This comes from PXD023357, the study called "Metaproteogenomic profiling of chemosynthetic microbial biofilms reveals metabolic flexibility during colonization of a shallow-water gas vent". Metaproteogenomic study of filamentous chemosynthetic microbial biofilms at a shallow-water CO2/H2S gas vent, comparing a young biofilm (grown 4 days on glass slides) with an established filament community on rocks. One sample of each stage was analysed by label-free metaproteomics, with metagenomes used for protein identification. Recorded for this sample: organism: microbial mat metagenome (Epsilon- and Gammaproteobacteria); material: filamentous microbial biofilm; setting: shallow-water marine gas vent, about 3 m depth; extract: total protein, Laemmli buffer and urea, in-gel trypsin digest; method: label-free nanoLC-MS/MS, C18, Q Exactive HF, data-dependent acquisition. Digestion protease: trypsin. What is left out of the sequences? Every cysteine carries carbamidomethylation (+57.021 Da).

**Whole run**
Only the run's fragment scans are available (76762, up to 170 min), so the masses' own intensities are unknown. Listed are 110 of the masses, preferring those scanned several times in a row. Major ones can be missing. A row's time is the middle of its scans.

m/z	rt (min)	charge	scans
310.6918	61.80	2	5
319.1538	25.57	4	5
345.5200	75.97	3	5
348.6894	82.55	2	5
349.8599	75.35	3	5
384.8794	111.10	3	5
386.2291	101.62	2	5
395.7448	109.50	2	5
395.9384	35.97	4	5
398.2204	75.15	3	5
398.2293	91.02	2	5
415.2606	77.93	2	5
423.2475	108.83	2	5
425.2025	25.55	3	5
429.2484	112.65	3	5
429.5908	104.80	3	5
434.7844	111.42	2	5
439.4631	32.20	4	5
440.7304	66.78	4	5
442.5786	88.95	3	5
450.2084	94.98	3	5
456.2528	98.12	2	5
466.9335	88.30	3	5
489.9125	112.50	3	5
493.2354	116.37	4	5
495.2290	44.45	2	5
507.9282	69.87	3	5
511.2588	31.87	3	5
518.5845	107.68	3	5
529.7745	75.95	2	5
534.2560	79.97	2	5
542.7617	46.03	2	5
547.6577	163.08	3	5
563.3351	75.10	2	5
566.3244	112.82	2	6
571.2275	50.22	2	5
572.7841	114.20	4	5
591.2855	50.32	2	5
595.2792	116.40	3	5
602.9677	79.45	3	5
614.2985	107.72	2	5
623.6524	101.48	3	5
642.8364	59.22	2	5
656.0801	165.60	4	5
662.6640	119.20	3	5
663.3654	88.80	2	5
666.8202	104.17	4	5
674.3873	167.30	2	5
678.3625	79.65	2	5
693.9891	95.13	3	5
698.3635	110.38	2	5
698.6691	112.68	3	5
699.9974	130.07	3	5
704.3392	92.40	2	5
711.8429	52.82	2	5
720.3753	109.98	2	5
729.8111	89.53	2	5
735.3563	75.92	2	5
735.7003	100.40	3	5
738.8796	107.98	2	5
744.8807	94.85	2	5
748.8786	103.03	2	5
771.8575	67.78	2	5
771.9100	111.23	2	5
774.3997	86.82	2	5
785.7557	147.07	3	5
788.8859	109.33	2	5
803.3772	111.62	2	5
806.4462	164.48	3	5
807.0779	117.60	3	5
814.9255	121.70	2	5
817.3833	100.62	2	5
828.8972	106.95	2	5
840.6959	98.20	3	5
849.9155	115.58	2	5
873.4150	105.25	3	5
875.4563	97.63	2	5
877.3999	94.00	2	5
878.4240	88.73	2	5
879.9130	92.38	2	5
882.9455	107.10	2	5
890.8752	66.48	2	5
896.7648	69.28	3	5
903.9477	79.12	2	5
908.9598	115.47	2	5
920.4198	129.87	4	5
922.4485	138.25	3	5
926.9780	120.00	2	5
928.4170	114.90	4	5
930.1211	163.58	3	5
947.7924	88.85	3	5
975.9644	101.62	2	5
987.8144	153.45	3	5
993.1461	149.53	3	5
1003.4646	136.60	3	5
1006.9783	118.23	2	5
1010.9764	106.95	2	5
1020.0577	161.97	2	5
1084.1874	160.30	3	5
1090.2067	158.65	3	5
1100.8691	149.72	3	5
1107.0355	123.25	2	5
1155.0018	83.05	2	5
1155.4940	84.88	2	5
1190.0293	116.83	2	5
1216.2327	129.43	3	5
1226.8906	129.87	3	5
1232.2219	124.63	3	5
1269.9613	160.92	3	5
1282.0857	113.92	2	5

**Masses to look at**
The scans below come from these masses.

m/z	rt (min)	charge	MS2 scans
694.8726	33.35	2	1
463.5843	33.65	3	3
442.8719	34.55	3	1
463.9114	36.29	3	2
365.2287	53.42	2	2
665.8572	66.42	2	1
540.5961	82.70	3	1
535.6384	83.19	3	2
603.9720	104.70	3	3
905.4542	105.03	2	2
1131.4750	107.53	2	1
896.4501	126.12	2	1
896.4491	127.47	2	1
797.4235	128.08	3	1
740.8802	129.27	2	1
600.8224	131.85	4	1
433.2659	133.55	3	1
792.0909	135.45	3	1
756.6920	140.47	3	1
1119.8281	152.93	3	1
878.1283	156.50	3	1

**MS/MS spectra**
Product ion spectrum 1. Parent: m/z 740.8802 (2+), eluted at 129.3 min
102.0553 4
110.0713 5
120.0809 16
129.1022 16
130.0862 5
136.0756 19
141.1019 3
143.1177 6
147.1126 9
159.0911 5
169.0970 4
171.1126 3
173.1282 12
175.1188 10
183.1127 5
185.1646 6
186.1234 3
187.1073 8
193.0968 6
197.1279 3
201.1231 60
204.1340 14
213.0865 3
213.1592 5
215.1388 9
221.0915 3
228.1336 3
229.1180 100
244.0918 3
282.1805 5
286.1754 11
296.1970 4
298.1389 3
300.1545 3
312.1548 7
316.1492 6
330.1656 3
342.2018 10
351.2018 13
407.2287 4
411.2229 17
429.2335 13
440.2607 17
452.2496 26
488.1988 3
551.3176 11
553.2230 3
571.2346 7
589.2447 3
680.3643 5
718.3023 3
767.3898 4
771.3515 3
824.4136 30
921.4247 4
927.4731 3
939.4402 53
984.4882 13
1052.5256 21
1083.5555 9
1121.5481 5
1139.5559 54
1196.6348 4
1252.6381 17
Best match: VEISIDGSEVTFGK - 99%
Matched peaks: {"Imm-E": 102.06, "Imm-F": 120.08, "y1-H2O": 129.10, "y1-NH3": 130.09, "y1": 147.11, "y2-H2O": 186.12, "y2-NH3": 187.11, "a2": 201.12, "y2": 204.13, "b2": 229.12, "internal SID-H2O": 298.14, "internal EIS-H2O": 312.15, "internal SID": 316.15, "internal EIS": 330.17, "b3": 342.20, "y3": 351.20, "b4-H2O": 411.22, "b4": 429.23, "y4": 452.25, "y5": 551.32, "y6": 680.36, "y7": 767.39, "y8": 824.41, "y9-H2O": 921.42, "y9": 939.44, "y10": 1052.53, "y11-H2O": 1121.55, "y11": 1139.56, "y12": 1252.64}

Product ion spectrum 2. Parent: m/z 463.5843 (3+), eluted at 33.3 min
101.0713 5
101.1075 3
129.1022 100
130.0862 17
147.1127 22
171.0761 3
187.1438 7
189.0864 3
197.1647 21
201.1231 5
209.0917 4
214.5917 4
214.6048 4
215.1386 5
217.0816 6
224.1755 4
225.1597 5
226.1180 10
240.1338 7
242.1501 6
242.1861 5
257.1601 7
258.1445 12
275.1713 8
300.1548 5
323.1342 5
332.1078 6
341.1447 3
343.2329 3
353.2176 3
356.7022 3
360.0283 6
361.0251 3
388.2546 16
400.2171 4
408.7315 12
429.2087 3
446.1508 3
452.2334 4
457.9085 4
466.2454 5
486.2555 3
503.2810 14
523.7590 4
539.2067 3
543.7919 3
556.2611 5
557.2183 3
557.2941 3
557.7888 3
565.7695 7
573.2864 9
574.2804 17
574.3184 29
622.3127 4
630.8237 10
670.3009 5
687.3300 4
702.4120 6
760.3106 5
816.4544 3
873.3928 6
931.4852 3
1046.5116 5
Best match: KITDDNKADLQK - 99%
Matched peaks: {"Imm-Q": 101.07, "a1": 101.11, "y1-H2O": 129.10, "y1-NH3": 130.09, "y1": 147.11, "internal IT-CO": 187.14, "internal TD-CO": 189.09, "internal IT": 215.14, "internal TD": 217.08, "b2-H2O": 224.18, "b2-NH3": 225.16, "internal LQ": 242.15, "b2": 242.19, "y2-H2O": 257.16, "y2-NH3": 258.14, "y2": 275.17, "internal ADL": 300.15, "internal TDD": 332.11, "b3": 343.23, "y3": 388.25, "y7-NH3^2": 400.22, "y7^2": 408.73, "internal DNKA": 429.21, "internal TDDN": 446.15, "p-NH3^3": 457.91, "y8^2": 466.25, "y4-NH3": 486.26, "y4": 503.28, "y9^2": 523.76, "b5-NH3": 556.26, "y5-NH3": 557.29, "b10^2": 557.79, "y10-NH3^2": 565.77, "b5": 573.29, "y10^2": 574.28, "y5": 574.32, "y11-NH3^2": 622.31, "y11^2": 630.82, "b6-NH3": 670.30, "b6": 687.33, "y6": 702.41, "y7": 816.45, "y8": 931.49, "y9": 1046.51}

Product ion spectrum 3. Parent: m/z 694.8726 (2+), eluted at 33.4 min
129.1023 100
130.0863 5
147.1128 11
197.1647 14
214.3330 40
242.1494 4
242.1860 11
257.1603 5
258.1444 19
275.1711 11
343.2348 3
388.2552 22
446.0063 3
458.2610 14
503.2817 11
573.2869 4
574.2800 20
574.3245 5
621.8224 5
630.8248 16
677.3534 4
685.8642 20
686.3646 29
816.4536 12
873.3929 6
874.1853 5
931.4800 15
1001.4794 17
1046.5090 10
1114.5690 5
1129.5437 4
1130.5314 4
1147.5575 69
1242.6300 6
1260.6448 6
Same neutral mass as scan 2, at another charge and at about the same time. Shared peaks include that scan's y3, y4, y5, y7, y8, y9, y10^2 and y11^2.
Best match: KITDDNKADLQK - 99%
Matched peaks: {"y1-H2O": 129.10, "y1-NH3": 130.09, "y1": 147.11, "internal LQ": 242.15, "b2": 242.19, "y2-H2O": 257.16, "y2-NH3": 258.14, "y2": 275.17, "b3": 343.23, "y3": 388.26, "b4": 458.26, "y4": 503.28, "b5": 573.29, "y10^2": 574.28, "y5": 574.32, "b11^2": 621.82, "y11^2": 630.82, "p-H2O^2": 685.86, "p-NH3^2": 686.36, "y7": 816.45, "y8": 931.48, "b9": 1001.48, "y9": 1046.51, "b10": 1114.57, "y10-H2O": 1129.54, "y10-NH3": 1130.53, "y10": 1147.56, "b11": 1242.63, "y11": 1260.64}

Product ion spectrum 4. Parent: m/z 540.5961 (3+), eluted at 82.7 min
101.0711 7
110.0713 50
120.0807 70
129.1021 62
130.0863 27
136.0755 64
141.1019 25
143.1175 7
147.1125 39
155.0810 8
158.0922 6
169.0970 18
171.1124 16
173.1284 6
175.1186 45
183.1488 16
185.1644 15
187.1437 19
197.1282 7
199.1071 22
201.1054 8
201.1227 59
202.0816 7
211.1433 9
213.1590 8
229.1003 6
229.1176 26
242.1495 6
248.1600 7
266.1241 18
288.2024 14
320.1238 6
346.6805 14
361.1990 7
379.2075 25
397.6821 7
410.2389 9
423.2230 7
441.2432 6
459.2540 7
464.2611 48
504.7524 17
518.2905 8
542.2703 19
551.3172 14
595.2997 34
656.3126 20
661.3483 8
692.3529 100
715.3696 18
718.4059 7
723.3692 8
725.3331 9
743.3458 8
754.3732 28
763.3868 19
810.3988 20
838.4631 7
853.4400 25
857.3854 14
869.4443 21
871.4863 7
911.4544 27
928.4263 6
Best match: HQLYNSNAPMFAAR - 99%
Matched peaks: {"Imm-Q": 101.07, "Imm-H": 110.07, "Imm-F": 120.08, "Imm-Y": 136.08, "internal AP-CO": 141.10, "y1-NH3": 158.09, "internal AP": 169.10, "y1": 175.12, "internal PM-CO": 201.11, "internal NS": 202.08, "internal PM": 229.10, "internal QL": 242.15, "b2": 266.12, "y6^2": 346.68, "b3-H2O": 361.20, "b3": 379.21, "y4": 464.26, "b4": 542.27, "y5": 595.30, "b5": 656.31, "y6": 692.35, "b6-H2O": 725.33, "b6": 743.35, "y7": 763.39, "b7": 857.39, "b8": 928.43}

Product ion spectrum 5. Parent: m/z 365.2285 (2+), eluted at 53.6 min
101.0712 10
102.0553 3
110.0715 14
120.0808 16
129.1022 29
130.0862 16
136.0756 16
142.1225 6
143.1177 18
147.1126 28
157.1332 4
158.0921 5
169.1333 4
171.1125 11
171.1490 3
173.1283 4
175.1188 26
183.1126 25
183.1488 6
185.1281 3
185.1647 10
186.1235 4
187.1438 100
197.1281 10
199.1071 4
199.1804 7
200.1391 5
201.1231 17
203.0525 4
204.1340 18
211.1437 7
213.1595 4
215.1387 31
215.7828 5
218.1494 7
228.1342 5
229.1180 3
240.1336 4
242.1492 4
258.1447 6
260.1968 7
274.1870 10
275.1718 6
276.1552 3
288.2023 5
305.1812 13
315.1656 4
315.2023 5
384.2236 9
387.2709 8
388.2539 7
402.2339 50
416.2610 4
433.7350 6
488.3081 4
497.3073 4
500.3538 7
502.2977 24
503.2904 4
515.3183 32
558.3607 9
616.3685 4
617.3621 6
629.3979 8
Best match: none found

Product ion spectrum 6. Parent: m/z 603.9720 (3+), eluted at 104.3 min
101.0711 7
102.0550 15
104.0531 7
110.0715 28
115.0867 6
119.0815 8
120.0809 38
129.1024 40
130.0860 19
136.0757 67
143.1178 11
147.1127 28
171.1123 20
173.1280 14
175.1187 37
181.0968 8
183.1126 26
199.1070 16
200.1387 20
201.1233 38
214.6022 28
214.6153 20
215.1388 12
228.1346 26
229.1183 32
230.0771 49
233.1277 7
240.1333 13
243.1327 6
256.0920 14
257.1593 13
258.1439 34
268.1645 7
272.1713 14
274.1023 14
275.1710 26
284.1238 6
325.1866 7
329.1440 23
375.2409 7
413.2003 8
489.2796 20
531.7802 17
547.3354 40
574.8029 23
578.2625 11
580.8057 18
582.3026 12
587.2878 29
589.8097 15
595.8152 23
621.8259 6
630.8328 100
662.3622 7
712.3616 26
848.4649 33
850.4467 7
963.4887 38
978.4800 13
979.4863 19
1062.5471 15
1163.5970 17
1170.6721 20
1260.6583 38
Best match: LN(deam)GTYPTVDSVDKFPR - 90%
Matched peaks: {"Imm-F": 120.08, "Imm-Y": 136.08, "internal PT-CO": 171.11, "y1": 175.12, "internal PT-H2O": 181.10, "internal PT": 199.11, "a2": 201.12, "b2": 229.12, "internal N(deam)GT-H2O": 256.09, "a3": 258.14, "y2": 272.17, "internal N(deam)GT": 274.10, "internal PTVD": 413.20, "y9^2": 531.78, "y4": 547.34, "y10^2": 582.30, "y11-H2O^2": 621.83, "y11^2": 630.83, "y5": 662.36, "y12^2": 712.36, "y7": 848.46, "y8": 963.49, "y9": 1062.55, "y10": 1163.60, "y11": 1260.66}

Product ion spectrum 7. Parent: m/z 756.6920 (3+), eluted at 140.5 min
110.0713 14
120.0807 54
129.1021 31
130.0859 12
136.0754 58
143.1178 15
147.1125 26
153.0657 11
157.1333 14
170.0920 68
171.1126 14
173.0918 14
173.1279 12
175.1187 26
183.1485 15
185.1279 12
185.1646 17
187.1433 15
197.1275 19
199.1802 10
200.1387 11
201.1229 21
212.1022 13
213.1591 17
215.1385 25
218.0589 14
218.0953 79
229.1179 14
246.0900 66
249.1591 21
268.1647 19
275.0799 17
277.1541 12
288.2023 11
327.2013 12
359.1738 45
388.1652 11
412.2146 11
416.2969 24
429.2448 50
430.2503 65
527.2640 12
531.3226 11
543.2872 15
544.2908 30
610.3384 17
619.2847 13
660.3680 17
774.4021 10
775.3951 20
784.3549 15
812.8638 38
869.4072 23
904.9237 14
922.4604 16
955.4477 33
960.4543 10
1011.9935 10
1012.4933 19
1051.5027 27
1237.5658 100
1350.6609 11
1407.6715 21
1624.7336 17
Best match: NMITALGCGIGEEFDEDKLR - 99%
Matched peaks: {"Imm-F": 120.08, "internal LG-CO": 143.12, "internal AL-CO": 157.13, "internal LG": 171.11, "internal TA": 173.09, "y1": 175.12, "internal AL": 185.13, "internal IT-CO": 187.14, "internal IT-H2O": 197.13, "y3-NH3^2": 200.14, "internal IT": 215.14, "internal GC": 218.06, "a2": 218.10, "b2": 246.09, "internal GCG": 275.08, "y2": 288.20, "b3": 359.17, "internal LGCG": 388.17, "y3": 416.30, "y4": 531.32, "y10^2": 619.28, "y5": 660.37, "y6": 775.40, "y13^2": 784.35, "y14^2": 812.86, "y15^2": 869.41, "y16^2": 904.92, "y7": 922.46, "y17^2": 955.45, "y18^2": 1011.99, "y18^2 13C": 1012.49, "y8": 1051.50, "y10": 1237.57, "y11": 1350.66, "y12": 1407.67, "y14": 1624.73}

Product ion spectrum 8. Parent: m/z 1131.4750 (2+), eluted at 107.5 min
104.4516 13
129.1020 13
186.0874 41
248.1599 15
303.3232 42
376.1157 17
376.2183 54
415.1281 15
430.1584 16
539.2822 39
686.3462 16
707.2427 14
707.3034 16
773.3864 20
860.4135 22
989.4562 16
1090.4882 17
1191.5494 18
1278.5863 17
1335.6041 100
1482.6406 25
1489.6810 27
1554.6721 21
Best match: ANMDEFAM(ox)GSTTESSFYGATK via the M+1 peak - 95%
Matched peaks: {"y1-H2O": 129.10, "b2": 186.09, "y2": 248.16, "internal MDE": 376.12, "y4": 376.22, "b4-NH3": 415.13, "y5": 539.28, "y6": 686.35, "y7": 773.39, "y8": 860.41, "y9": 989.46, "y11": 1191.55, "y12": 1278.59, "y13": 1335.60, "y14": 1482.64, "y15-CH4SO": 1489.68}

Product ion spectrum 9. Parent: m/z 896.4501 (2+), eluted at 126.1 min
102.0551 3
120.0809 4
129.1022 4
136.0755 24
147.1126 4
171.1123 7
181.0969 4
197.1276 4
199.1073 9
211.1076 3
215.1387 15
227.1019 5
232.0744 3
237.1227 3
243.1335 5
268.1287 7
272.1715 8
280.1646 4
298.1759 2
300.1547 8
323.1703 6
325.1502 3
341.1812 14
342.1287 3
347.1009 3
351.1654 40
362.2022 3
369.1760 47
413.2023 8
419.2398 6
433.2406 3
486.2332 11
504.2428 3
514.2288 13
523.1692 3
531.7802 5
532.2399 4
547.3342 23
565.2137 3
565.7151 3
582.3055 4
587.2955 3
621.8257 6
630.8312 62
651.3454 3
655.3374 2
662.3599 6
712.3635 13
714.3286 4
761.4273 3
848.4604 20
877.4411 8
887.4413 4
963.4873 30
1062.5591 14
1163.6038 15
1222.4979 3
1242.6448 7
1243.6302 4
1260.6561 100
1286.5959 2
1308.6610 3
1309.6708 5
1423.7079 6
Against scan 6, this peptide measures about 18.01 Da lighter. Recurring here: that scan's y8, y9, y9^2, y10, y10^2, y11, y11^2 and y12^2. Shifted by that mass: that scan's b2 to 211.11.
Best match: LN(-nh3)GTYPTVDSVDKFPR - 70%
Matched peaks: {"Imm-F": 120.08, "Imm-Y": 136.08, "internal PT-CO": 171.11, "internal PT-H2O": 181.10, "internal PT": 199.11, "b2": 211.11, "b3": 268.13, "y2": 272.17, "internal PTV-H2O": 280.16, "internal PTV": 298.18, "a4": 341.18, "b4-H2O": 351.17, "b4": 369.18, "internal PTVD": 413.20, "y3": 419.24, "a5": 504.24, "b5-H2O": 514.23, "y9^2": 531.78, "b5": 532.24, "y4": 547.33, "y10^2": 582.31, "y11-H2O^2": 621.83, "y11^2": 630.83, "y5": 662.36, "y12^2": 712.36, "y6": 761.43, "y7": 848.46, "p-H2O^2": 887.44, "y8": 963.49, "y9": 1062.56, "y10": 1163.60, "y11-H2O": 1242.64, "y11-NH3": 1243.63, "y11": 1260.66, "y12": 1423.71}

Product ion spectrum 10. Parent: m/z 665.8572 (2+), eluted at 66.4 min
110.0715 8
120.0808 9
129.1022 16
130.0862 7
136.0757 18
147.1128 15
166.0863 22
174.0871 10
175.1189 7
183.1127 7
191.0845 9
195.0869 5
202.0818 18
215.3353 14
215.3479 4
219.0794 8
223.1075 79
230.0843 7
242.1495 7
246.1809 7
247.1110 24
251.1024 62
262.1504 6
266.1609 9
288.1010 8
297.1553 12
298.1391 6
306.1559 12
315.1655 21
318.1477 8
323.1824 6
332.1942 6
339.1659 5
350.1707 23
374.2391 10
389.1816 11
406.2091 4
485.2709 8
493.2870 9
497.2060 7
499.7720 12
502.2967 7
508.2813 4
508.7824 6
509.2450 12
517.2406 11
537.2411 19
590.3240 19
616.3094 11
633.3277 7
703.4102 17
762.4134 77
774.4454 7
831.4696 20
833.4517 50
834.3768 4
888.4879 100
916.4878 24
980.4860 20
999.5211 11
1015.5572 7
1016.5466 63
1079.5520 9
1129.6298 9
Best match: NSLQGGALTQVSR - 99%
Matched peaks: {"a2": 174.09, "y1": 175.12, "b2": 202.08, "internal GAL": 242.15, "y2": 262.15, "b3-H2O": 297.16, "b3-NH3": 298.14, "b3": 315.17, "y10-H2O^2": 499.77, "y5": 590.32, "y6": 703.41, "y7": 774.45, "y8": 831.47, "y9": 888.49, "y10-NH3": 999.52, "y10": 1016.55, "y11": 1129.63}
Another precursor seems to contribute: SYVM(ox)APYQQVK, charge 2, m/z 665.33; its peaks: y1 147.11, y2 246.18, b2 251.10, b3 350.17, y3 374.24, b4 497.21, y4 502.30, y6 762.41, y7 833.45, y8 980.49, y9 1079.55

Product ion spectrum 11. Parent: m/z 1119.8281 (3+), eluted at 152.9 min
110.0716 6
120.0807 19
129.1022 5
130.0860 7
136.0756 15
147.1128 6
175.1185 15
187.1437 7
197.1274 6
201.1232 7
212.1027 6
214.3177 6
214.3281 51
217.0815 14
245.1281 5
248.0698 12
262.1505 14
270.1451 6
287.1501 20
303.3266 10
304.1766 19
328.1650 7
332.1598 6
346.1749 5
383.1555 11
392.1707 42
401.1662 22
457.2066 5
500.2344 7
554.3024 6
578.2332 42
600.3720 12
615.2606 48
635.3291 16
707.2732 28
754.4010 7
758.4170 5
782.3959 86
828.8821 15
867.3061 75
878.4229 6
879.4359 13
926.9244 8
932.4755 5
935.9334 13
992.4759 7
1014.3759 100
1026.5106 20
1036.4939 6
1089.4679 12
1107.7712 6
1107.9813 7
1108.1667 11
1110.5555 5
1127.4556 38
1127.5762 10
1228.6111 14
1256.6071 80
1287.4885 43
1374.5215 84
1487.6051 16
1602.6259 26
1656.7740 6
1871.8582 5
Best match: FRPSFFPFTEPSSEVDISCIFCEGEGCR - 85%
Matched peaks: {"Imm-F": 120.08, "y1": 175.12, "internal IS": 201.12, "internal SE": 217.08, "internal FP": 245.13, "internal SC": 248.07, "b2-NH3": 287.15, "b2": 304.18, "internal PFT-H2O": 328.17, "internal PSF": 332.16, "internal PFT": 346.17, "y3": 392.17, "internal EPSS": 401.17, "internal PSSEV": 500.23, "y5": 578.23, "internal PSSEVD": 615.26, "b5": 635.33, "y6": 707.27, "a6": 754.40, "b6": 782.40, "b14^2": 828.88, "y7": 867.31, "b15^2": 878.42, "b16-H2O^2": 926.92, "b16^2": 935.93, "b17^2": 992.48, "y8": 1014.38, "b8": 1026.51, "y9": 1127.46, "a10": 1228.61, "b10": 1256.61, "y10": 1287.49, "y11": 1374.52, "y12": 1487.61, "y13": 1602.63, "b14": 1656.77}

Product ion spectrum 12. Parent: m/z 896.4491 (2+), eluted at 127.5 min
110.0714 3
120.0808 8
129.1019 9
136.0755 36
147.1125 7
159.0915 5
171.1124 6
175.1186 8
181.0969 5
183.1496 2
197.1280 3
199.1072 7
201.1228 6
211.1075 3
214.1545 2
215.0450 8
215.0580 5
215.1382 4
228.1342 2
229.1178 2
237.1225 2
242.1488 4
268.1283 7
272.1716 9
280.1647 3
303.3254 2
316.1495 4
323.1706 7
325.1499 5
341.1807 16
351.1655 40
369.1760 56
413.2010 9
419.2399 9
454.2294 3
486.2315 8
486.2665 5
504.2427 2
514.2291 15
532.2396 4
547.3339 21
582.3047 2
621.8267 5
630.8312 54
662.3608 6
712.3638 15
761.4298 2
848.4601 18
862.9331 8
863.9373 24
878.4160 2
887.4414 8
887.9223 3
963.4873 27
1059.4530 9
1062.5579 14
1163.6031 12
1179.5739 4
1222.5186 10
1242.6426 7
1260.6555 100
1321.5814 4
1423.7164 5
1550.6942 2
Compared with scan 6, this peptide measures about 18.01 Da lighter. The peaks in common include scan 6's y7, y8, y9, y10, y10^2, y11, y11^2 and y12^2. Moved by the same mass: that scan's b2 to 211.11.
Best match: LN(-nh3)GTYPTVDSVDKFPR - 65%
Matched peaks: {"Imm-F": 120.08, "Imm-Y": 136.08, "internal PT-CO": 171.11, "y1": 175.12, "internal PT-H2O": 181.10, "internal PT": 199.11, "internal TV": 201.12, "b2": 211.11, "b3": 268.13, "y2": 272.17, "internal TVD": 316.15, "a4": 341.18, "b4-H2O": 351.17, "b4": 369.18, "internal PTVD": 413.20, "y3": 419.24, "a5": 504.24, "b5-H2O": 514.23, "b5": 532.24, "y4": 547.33, "y10^2": 582.30, "y11-H2O^2": 621.83, "y11^2": 630.83, "y5": 662.36, "y12^2": 712.36, "y6": 761.43, "y7": 848.46, "p-H2O^2": 887.44, "y8": 963.49, "y9": 1062.56, "y10": 1163.60, "y11-H2O": 1242.64, "y11": 1260.66, "y12": 1423.72}

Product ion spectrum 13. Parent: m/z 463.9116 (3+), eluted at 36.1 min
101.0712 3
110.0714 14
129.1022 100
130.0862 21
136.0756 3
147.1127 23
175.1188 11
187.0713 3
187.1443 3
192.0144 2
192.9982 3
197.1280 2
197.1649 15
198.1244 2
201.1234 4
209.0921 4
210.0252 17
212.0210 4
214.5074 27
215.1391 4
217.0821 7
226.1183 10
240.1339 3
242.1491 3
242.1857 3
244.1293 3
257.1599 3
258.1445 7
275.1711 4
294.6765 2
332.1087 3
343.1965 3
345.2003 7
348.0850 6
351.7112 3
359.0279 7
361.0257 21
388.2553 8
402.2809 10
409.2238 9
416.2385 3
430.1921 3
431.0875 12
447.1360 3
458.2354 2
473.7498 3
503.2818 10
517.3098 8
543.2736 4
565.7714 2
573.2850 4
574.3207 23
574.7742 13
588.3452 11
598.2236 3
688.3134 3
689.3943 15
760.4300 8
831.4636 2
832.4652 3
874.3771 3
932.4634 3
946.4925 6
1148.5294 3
Compared with scan 2, the neutral mass is about 0.98 Da heavier. The peaks in common include scan 2's b2, b5, y1, y2, y3, y4 and y5. Moved by the same mass, divided by the ion's charge: scan 2's b6 to 688.31, y7^2 to 409.22, y8 to 932.46, y10^2 to 574.77.
Best match: KITDDN(deam)KADLQK - 99%
Matched peaks: {"Imm-Q": 101.07, "y1-H2O": 129.10, "y1-NH3": 130.09, "y1": 147.11, "b2": 242.19, "y2-H2O": 257.16, "y2-NH3": 258.14, "y2": 275.17, "internal TDD": 332.11, "y6-NH3^2": 343.20, "y6^2": 351.71, "y3": 388.26, "y7^2": 409.22, "internal DN(deam)KA": 430.19, "internal TDDN(deam)": 447.14, "p-NH3^3": 458.24, "y4": 503.28, "y10-H2O^2": 565.77, "b5": 573.29, "y5": 574.32, "y10^2": 574.77, "b6": 688.31, "y8": 932.46}

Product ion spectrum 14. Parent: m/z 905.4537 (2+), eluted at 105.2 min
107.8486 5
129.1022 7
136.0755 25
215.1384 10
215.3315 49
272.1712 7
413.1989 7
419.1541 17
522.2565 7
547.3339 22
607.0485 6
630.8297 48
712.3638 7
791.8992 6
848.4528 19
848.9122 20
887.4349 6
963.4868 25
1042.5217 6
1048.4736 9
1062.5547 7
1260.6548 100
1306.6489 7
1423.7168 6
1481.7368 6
The same neutral mass as scan 6, in a different charge state. Shared peaks include scan 6's y2, y4, y7, y8, y9, y11, y11^2 and y12^2.
Best match: LN(deam)GTYPTVDSVDKFPR - 90%
Matched peaks: {"Imm-Y": 136.08, "y2": 272.17, "internal PTVD": 413.20, "y4": 547.33, "y11^2": 630.83, "y12^2": 712.36, "y7": 848.45, "y15^2": 848.91, "y8": 963.49, "y9": 1062.55, "y11": 1260.65, "y12": 1423.72}

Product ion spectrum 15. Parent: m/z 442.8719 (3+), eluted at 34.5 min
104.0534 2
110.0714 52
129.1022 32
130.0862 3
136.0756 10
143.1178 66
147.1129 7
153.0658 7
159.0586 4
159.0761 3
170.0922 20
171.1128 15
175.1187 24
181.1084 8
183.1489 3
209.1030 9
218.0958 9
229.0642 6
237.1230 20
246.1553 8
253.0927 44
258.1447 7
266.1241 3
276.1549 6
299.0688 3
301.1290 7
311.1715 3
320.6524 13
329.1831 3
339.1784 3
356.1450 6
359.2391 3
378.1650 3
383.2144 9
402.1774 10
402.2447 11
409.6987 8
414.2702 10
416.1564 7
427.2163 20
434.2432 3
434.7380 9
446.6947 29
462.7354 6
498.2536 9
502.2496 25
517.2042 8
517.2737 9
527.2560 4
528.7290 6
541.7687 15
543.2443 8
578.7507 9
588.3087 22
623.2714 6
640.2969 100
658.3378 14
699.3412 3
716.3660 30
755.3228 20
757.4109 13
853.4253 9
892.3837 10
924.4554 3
Best match: AVTYHDPCHAR - 99%
Matched peaks: {"Imm-H": 110.07, "Imm-Y": 136.08, "a2": 143.12, "b2": 171.11, "y1": 175.12, "internal HA-CO": 181.11, "internal HA": 209.10, "y2": 246.16, "internal HD": 253.09, "internal YH": 301.13, "y5^2": 320.65, "y6^2": 378.17, "y3": 383.21, "internal TYH": 402.18, "internal YHD": 416.16, "y7^2": 446.69, "internal TYHD": 517.20, "y4": 543.24, "y9^2": 578.75, "y5-NH3": 623.27, "y5": 640.30, "y6": 755.32, "y7": 892.38}

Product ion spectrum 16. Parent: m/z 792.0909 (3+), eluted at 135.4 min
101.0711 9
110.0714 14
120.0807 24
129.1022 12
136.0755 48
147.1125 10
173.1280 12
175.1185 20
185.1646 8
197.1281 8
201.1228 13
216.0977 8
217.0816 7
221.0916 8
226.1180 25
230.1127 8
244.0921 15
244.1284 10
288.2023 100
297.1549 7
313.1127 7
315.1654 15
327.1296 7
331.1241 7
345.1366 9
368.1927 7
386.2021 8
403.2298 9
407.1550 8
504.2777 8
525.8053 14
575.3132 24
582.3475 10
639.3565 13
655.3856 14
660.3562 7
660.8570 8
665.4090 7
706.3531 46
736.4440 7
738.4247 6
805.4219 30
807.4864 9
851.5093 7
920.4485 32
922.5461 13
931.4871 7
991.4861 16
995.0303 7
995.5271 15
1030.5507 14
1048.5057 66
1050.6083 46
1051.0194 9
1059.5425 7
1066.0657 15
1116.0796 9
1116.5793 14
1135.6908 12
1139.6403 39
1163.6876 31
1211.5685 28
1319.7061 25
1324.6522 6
Best match: GSVAAIRPVAQLYGADVMATDLR - 99%
Matched peaks: {"Imm-Q": 101.07, "Imm-Y": 136.08, "y1": 175.12, "internal PV": 197.13, "internal TD": 217.08, "internal YG": 221.09, "b3-H2O": 226.12, "internal GAD": 244.09, "b3": 244.13, "y2": 288.20, "b4-H2O": 297.15, "b4": 315.17, "b5-H2O": 368.19, "b5": 386.20, "y3": 403.23, "internal YGAD": 407.16, "y4": 504.28, "b11^2": 525.81, "y5": 575.31, "b12^2": 582.35, "b7": 655.39, "y6": 706.35, "y7": 805.42, "b9": 851.51, "y8": 920.45, "b10": 922.55, "y9": 991.49, "y18^2": 995.03, "y18^2 13C": 995.53, "y19^2": 1030.55, "y10": 1048.51, "b11": 1050.61, "y20^2": 1066.07, "a12": 1135.69, "b12": 1163.69, "y11": 1211.57, "y12": 1324.65}

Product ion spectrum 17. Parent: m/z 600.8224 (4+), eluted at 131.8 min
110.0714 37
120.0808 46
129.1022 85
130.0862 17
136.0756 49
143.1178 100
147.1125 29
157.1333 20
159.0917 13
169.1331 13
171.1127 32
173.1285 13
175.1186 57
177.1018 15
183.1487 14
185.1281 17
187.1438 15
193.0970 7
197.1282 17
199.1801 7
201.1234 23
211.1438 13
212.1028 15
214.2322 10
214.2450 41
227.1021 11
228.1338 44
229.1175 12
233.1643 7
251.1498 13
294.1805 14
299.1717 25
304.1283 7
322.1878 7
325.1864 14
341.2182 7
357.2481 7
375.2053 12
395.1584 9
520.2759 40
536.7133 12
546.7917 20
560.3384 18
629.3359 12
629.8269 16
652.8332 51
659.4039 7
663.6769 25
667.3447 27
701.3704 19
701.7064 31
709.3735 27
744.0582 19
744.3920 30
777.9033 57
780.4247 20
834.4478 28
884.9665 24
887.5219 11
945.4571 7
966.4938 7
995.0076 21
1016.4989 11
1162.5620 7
Best match: GLGALGYTLHLPDEEDRFLKR - 99%
Matched peaks: {"Imm-H": 110.07, "Imm-F": 120.08, "Imm-Y": 136.08, "a2": 143.12, "internal AL-CO": 157.13, "b2": 171.11, "y1": 175.12, "internal LP-CO": 183.15, "internal AL": 185.13, "internal LP": 211.14, "b3": 228.13, "internal LH": 251.15, "b4": 299.17, "y8^2": 546.79, "y10^2": 652.83, "y16^3": 663.68, "y17^3": 701.37, "y17^3 13C": 701.71, "y11^2": 709.37, "y19^3": 744.06, "y19^3 13C": 744.39, "y12^2": 777.90, "y13^2": 834.45, "y14^2": 884.97, "y15^2": 966.49, "y16^2": 995.01}

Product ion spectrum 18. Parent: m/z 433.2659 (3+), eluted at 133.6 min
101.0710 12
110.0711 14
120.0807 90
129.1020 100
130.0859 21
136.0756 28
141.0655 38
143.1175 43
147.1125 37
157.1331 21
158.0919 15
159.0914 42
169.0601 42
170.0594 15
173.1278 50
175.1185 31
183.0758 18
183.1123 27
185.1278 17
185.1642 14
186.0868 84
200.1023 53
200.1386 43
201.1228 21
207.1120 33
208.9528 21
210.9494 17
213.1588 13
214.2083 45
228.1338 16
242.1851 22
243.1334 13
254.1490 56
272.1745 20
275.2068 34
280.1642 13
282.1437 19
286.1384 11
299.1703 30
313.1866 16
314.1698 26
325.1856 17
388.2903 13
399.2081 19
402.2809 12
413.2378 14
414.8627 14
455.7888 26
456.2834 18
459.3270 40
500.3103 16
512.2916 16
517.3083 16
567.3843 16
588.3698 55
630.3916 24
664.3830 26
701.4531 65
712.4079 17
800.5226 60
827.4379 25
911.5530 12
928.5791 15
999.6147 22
Best match: ANIAQVIEALKK - 99%
Matched peaks: {"Imm-Q": 101.07, "y1-H2O": 129.10, "y1-NH3": 130.09, "y1": 147.11, "a2": 158.09, "b2-NH3": 169.06, "b2": 186.09, "y2": 275.21, "b3-NH3": 282.14, "b3": 299.17, "internal IAQ": 313.19, "internal IEA": 314.17, "y3": 388.29, "internal VIEA": 413.24, "y8-H2O^2": 455.79, "y8-NH3^2": 456.28, "y4": 459.33, "y9^2": 500.31, "y5": 588.37, "y6": 701.45, "y7": 800.52, "y8-NH3": 911.55, "y8": 928.58, "y9": 999.61}

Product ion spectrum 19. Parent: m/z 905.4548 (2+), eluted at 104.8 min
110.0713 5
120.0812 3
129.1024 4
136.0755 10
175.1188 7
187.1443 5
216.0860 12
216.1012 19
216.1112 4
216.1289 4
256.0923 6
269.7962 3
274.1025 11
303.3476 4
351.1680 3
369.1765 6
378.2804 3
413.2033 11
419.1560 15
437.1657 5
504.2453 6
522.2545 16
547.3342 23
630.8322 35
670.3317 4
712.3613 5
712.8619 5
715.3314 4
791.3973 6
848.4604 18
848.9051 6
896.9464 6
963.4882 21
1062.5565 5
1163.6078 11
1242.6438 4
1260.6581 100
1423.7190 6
Same neutral mass as scan 6, at another charge. Shared peaks include scan 6's y4, y7, y8, y9, y10, y11, y11^2 and y12^2.
Best match: LN(deam)GTYPTVDSVDKFPR - 90%
Matched peaks: {"Imm-F": 120.08, "Imm-Y": 136.08, "y1": 175.12, "internal N(deam)GT-H2O": 256.09, "internal N(deam)GT": 274.10, "b4-H2O": 369.18, "internal PTVD": 413.20, "internal N(deam)GTY": 437.17, "y4": 547.33, "y11^2": 630.83, "y12^2": 712.36, "y12^2 13C": 712.86, "y14^2": 791.40, "y7": 848.46, "y15^2": 848.91, "p-NH3^2": 896.95, "y8": 963.49, "y9": 1062.56, "y10": 1163.61, "y11-H2O": 1242.64, "y11": 1260.66, "y12": 1423.72}

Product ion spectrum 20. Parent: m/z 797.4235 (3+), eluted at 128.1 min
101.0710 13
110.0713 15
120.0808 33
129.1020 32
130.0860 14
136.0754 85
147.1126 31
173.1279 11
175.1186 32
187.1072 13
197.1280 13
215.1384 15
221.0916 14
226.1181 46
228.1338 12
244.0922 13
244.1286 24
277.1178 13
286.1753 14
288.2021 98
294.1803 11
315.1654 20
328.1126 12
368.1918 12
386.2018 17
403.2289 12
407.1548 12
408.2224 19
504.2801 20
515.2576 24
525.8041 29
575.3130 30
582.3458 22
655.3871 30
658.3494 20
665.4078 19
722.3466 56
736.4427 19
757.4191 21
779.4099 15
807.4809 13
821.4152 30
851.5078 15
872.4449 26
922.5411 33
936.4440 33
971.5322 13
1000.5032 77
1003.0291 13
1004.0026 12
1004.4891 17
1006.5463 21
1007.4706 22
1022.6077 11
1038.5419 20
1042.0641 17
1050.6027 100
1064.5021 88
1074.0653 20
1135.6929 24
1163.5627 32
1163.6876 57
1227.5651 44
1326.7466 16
Relative to scan 16, the neutral mass is about 16.00 Da heavier. Shared peaks include that scan's b11^2, b12, b12^2, y1, y2, y3, y4 and y5. Moved by the same mass: scan 16's y6 to 722.35, y7 to 821.42, y8 to 936.44, y9 to 1007.47, y10 to 1064.50.
Best match: GSVAAIRPVAQLYGADVM(ox)ATDLR - 99%
Matched peaks: {"Imm-Q": 101.07, "Imm-Y": 136.08, "y1": 175.12, "internal SV": 187.11, "internal PV": 197.13, "internal YG": 221.09, "b3-H2O": 226.12, "internal GAD": 244.09, "b3": 244.13, "y2": 288.20, "b4": 315.17, "b5-H2O": 368.19, "b5": 386.20, "y3": 403.23, "internal YGAD": 407.15, "y4": 504.28, "b11^2": 525.80, "y5": 575.31, "b12^2": 582.35, "b7": 655.39, "y6-CH4SO": 658.35, "y6": 722.35, "y7-CH4SO": 757.42, "y7": 821.42, "b9": 851.51, "y8-CH4SO": 872.44, "b10": 922.54, "y8": 936.44, "y10-CH4SO": 1000.50, "y18^2": 1003.03, "y19-CH4SO^2": 1006.55, "y9": 1007.47, "a11": 1022.61, "y19^2": 1038.54, "y20-CH4SO^2": 1042.06, "b11": 1050.60, "y10": 1064.50, "y20^2": 1074.07, "a12": 1135.69, "y11-CH4SO": 1163.56, "b12": 1163.69, "y11": 1227.57, "b13": 1326.75}

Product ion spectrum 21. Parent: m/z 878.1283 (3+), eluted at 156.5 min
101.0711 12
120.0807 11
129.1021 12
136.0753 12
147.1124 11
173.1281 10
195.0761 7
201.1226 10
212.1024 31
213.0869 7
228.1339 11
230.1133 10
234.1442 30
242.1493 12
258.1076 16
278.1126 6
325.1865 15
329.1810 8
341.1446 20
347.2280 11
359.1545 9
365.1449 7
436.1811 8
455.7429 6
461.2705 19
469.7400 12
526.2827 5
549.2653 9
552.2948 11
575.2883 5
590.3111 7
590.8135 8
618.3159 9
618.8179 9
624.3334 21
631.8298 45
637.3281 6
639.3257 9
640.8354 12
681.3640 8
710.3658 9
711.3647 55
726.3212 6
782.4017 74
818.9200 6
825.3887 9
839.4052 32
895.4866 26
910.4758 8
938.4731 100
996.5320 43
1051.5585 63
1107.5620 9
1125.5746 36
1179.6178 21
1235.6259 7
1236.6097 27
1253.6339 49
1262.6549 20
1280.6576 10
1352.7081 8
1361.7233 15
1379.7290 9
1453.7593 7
Best match: no reliable match

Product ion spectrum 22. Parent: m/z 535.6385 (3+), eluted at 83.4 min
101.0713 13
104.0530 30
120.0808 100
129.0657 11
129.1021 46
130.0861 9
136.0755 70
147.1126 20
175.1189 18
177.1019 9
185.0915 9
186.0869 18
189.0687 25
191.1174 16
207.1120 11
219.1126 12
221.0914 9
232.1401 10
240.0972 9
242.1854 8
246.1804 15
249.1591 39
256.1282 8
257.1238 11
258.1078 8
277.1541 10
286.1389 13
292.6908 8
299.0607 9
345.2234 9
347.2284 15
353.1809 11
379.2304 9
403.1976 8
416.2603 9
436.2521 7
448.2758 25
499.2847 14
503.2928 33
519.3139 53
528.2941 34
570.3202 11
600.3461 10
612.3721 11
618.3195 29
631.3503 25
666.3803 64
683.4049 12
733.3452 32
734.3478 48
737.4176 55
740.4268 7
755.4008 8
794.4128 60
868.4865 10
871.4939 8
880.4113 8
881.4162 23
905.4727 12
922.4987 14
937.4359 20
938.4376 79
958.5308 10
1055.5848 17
Best match: not identified
Seems to contain ions of: MGFDDSALGR, charge 2, m/z 534.74; its peaks: y1 175.12, b2 189.07, y2 232.14, y3 345.22, y4 416.26, y5 503.29, y6 618.32, y7 733.35, y8 880.41, y9 937.44

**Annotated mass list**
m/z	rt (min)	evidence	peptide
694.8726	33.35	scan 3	KITDDNKADLQK
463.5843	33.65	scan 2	KITDDNKADLQK
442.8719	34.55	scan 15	AVTYHDPCHAR
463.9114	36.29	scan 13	KITDDN(deam)KADLQK
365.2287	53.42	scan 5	unlabelled
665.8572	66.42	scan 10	NSLQGGALTQVSR
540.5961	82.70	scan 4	HQLYNSNAPMFAAR
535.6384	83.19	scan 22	unlabelled
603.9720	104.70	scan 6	LN(deam)GTYPTVDSVDKFPR
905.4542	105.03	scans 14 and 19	LN(deam)GTYPTVDSVDKFPR
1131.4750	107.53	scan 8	ANMDEFAM(ox)GSTTESSFYGATK via the M+1 peak
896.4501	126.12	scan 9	LN(-nh3)GTYPTVDSVDKFPR (uncertain)
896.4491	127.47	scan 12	LN(-nh3)GTYPTVDSVDKFPR (uncertain)
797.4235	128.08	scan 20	GSVAAIRPVAQLYGADVM(ox)ATDLR
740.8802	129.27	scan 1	VEISIDGSEVTFGK
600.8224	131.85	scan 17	GLGALGYTLHLPDEEDRFLKR
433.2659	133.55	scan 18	ANIAQVIEALKK
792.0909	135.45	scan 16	GSVAAIRPVAQLYGADVMATDLR
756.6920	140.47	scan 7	NMITALGCGIGEEFDEDKLR
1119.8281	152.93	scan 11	FRPSFFPFTEPSSEVDISCIFCEGEGCR
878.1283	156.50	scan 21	unlabelled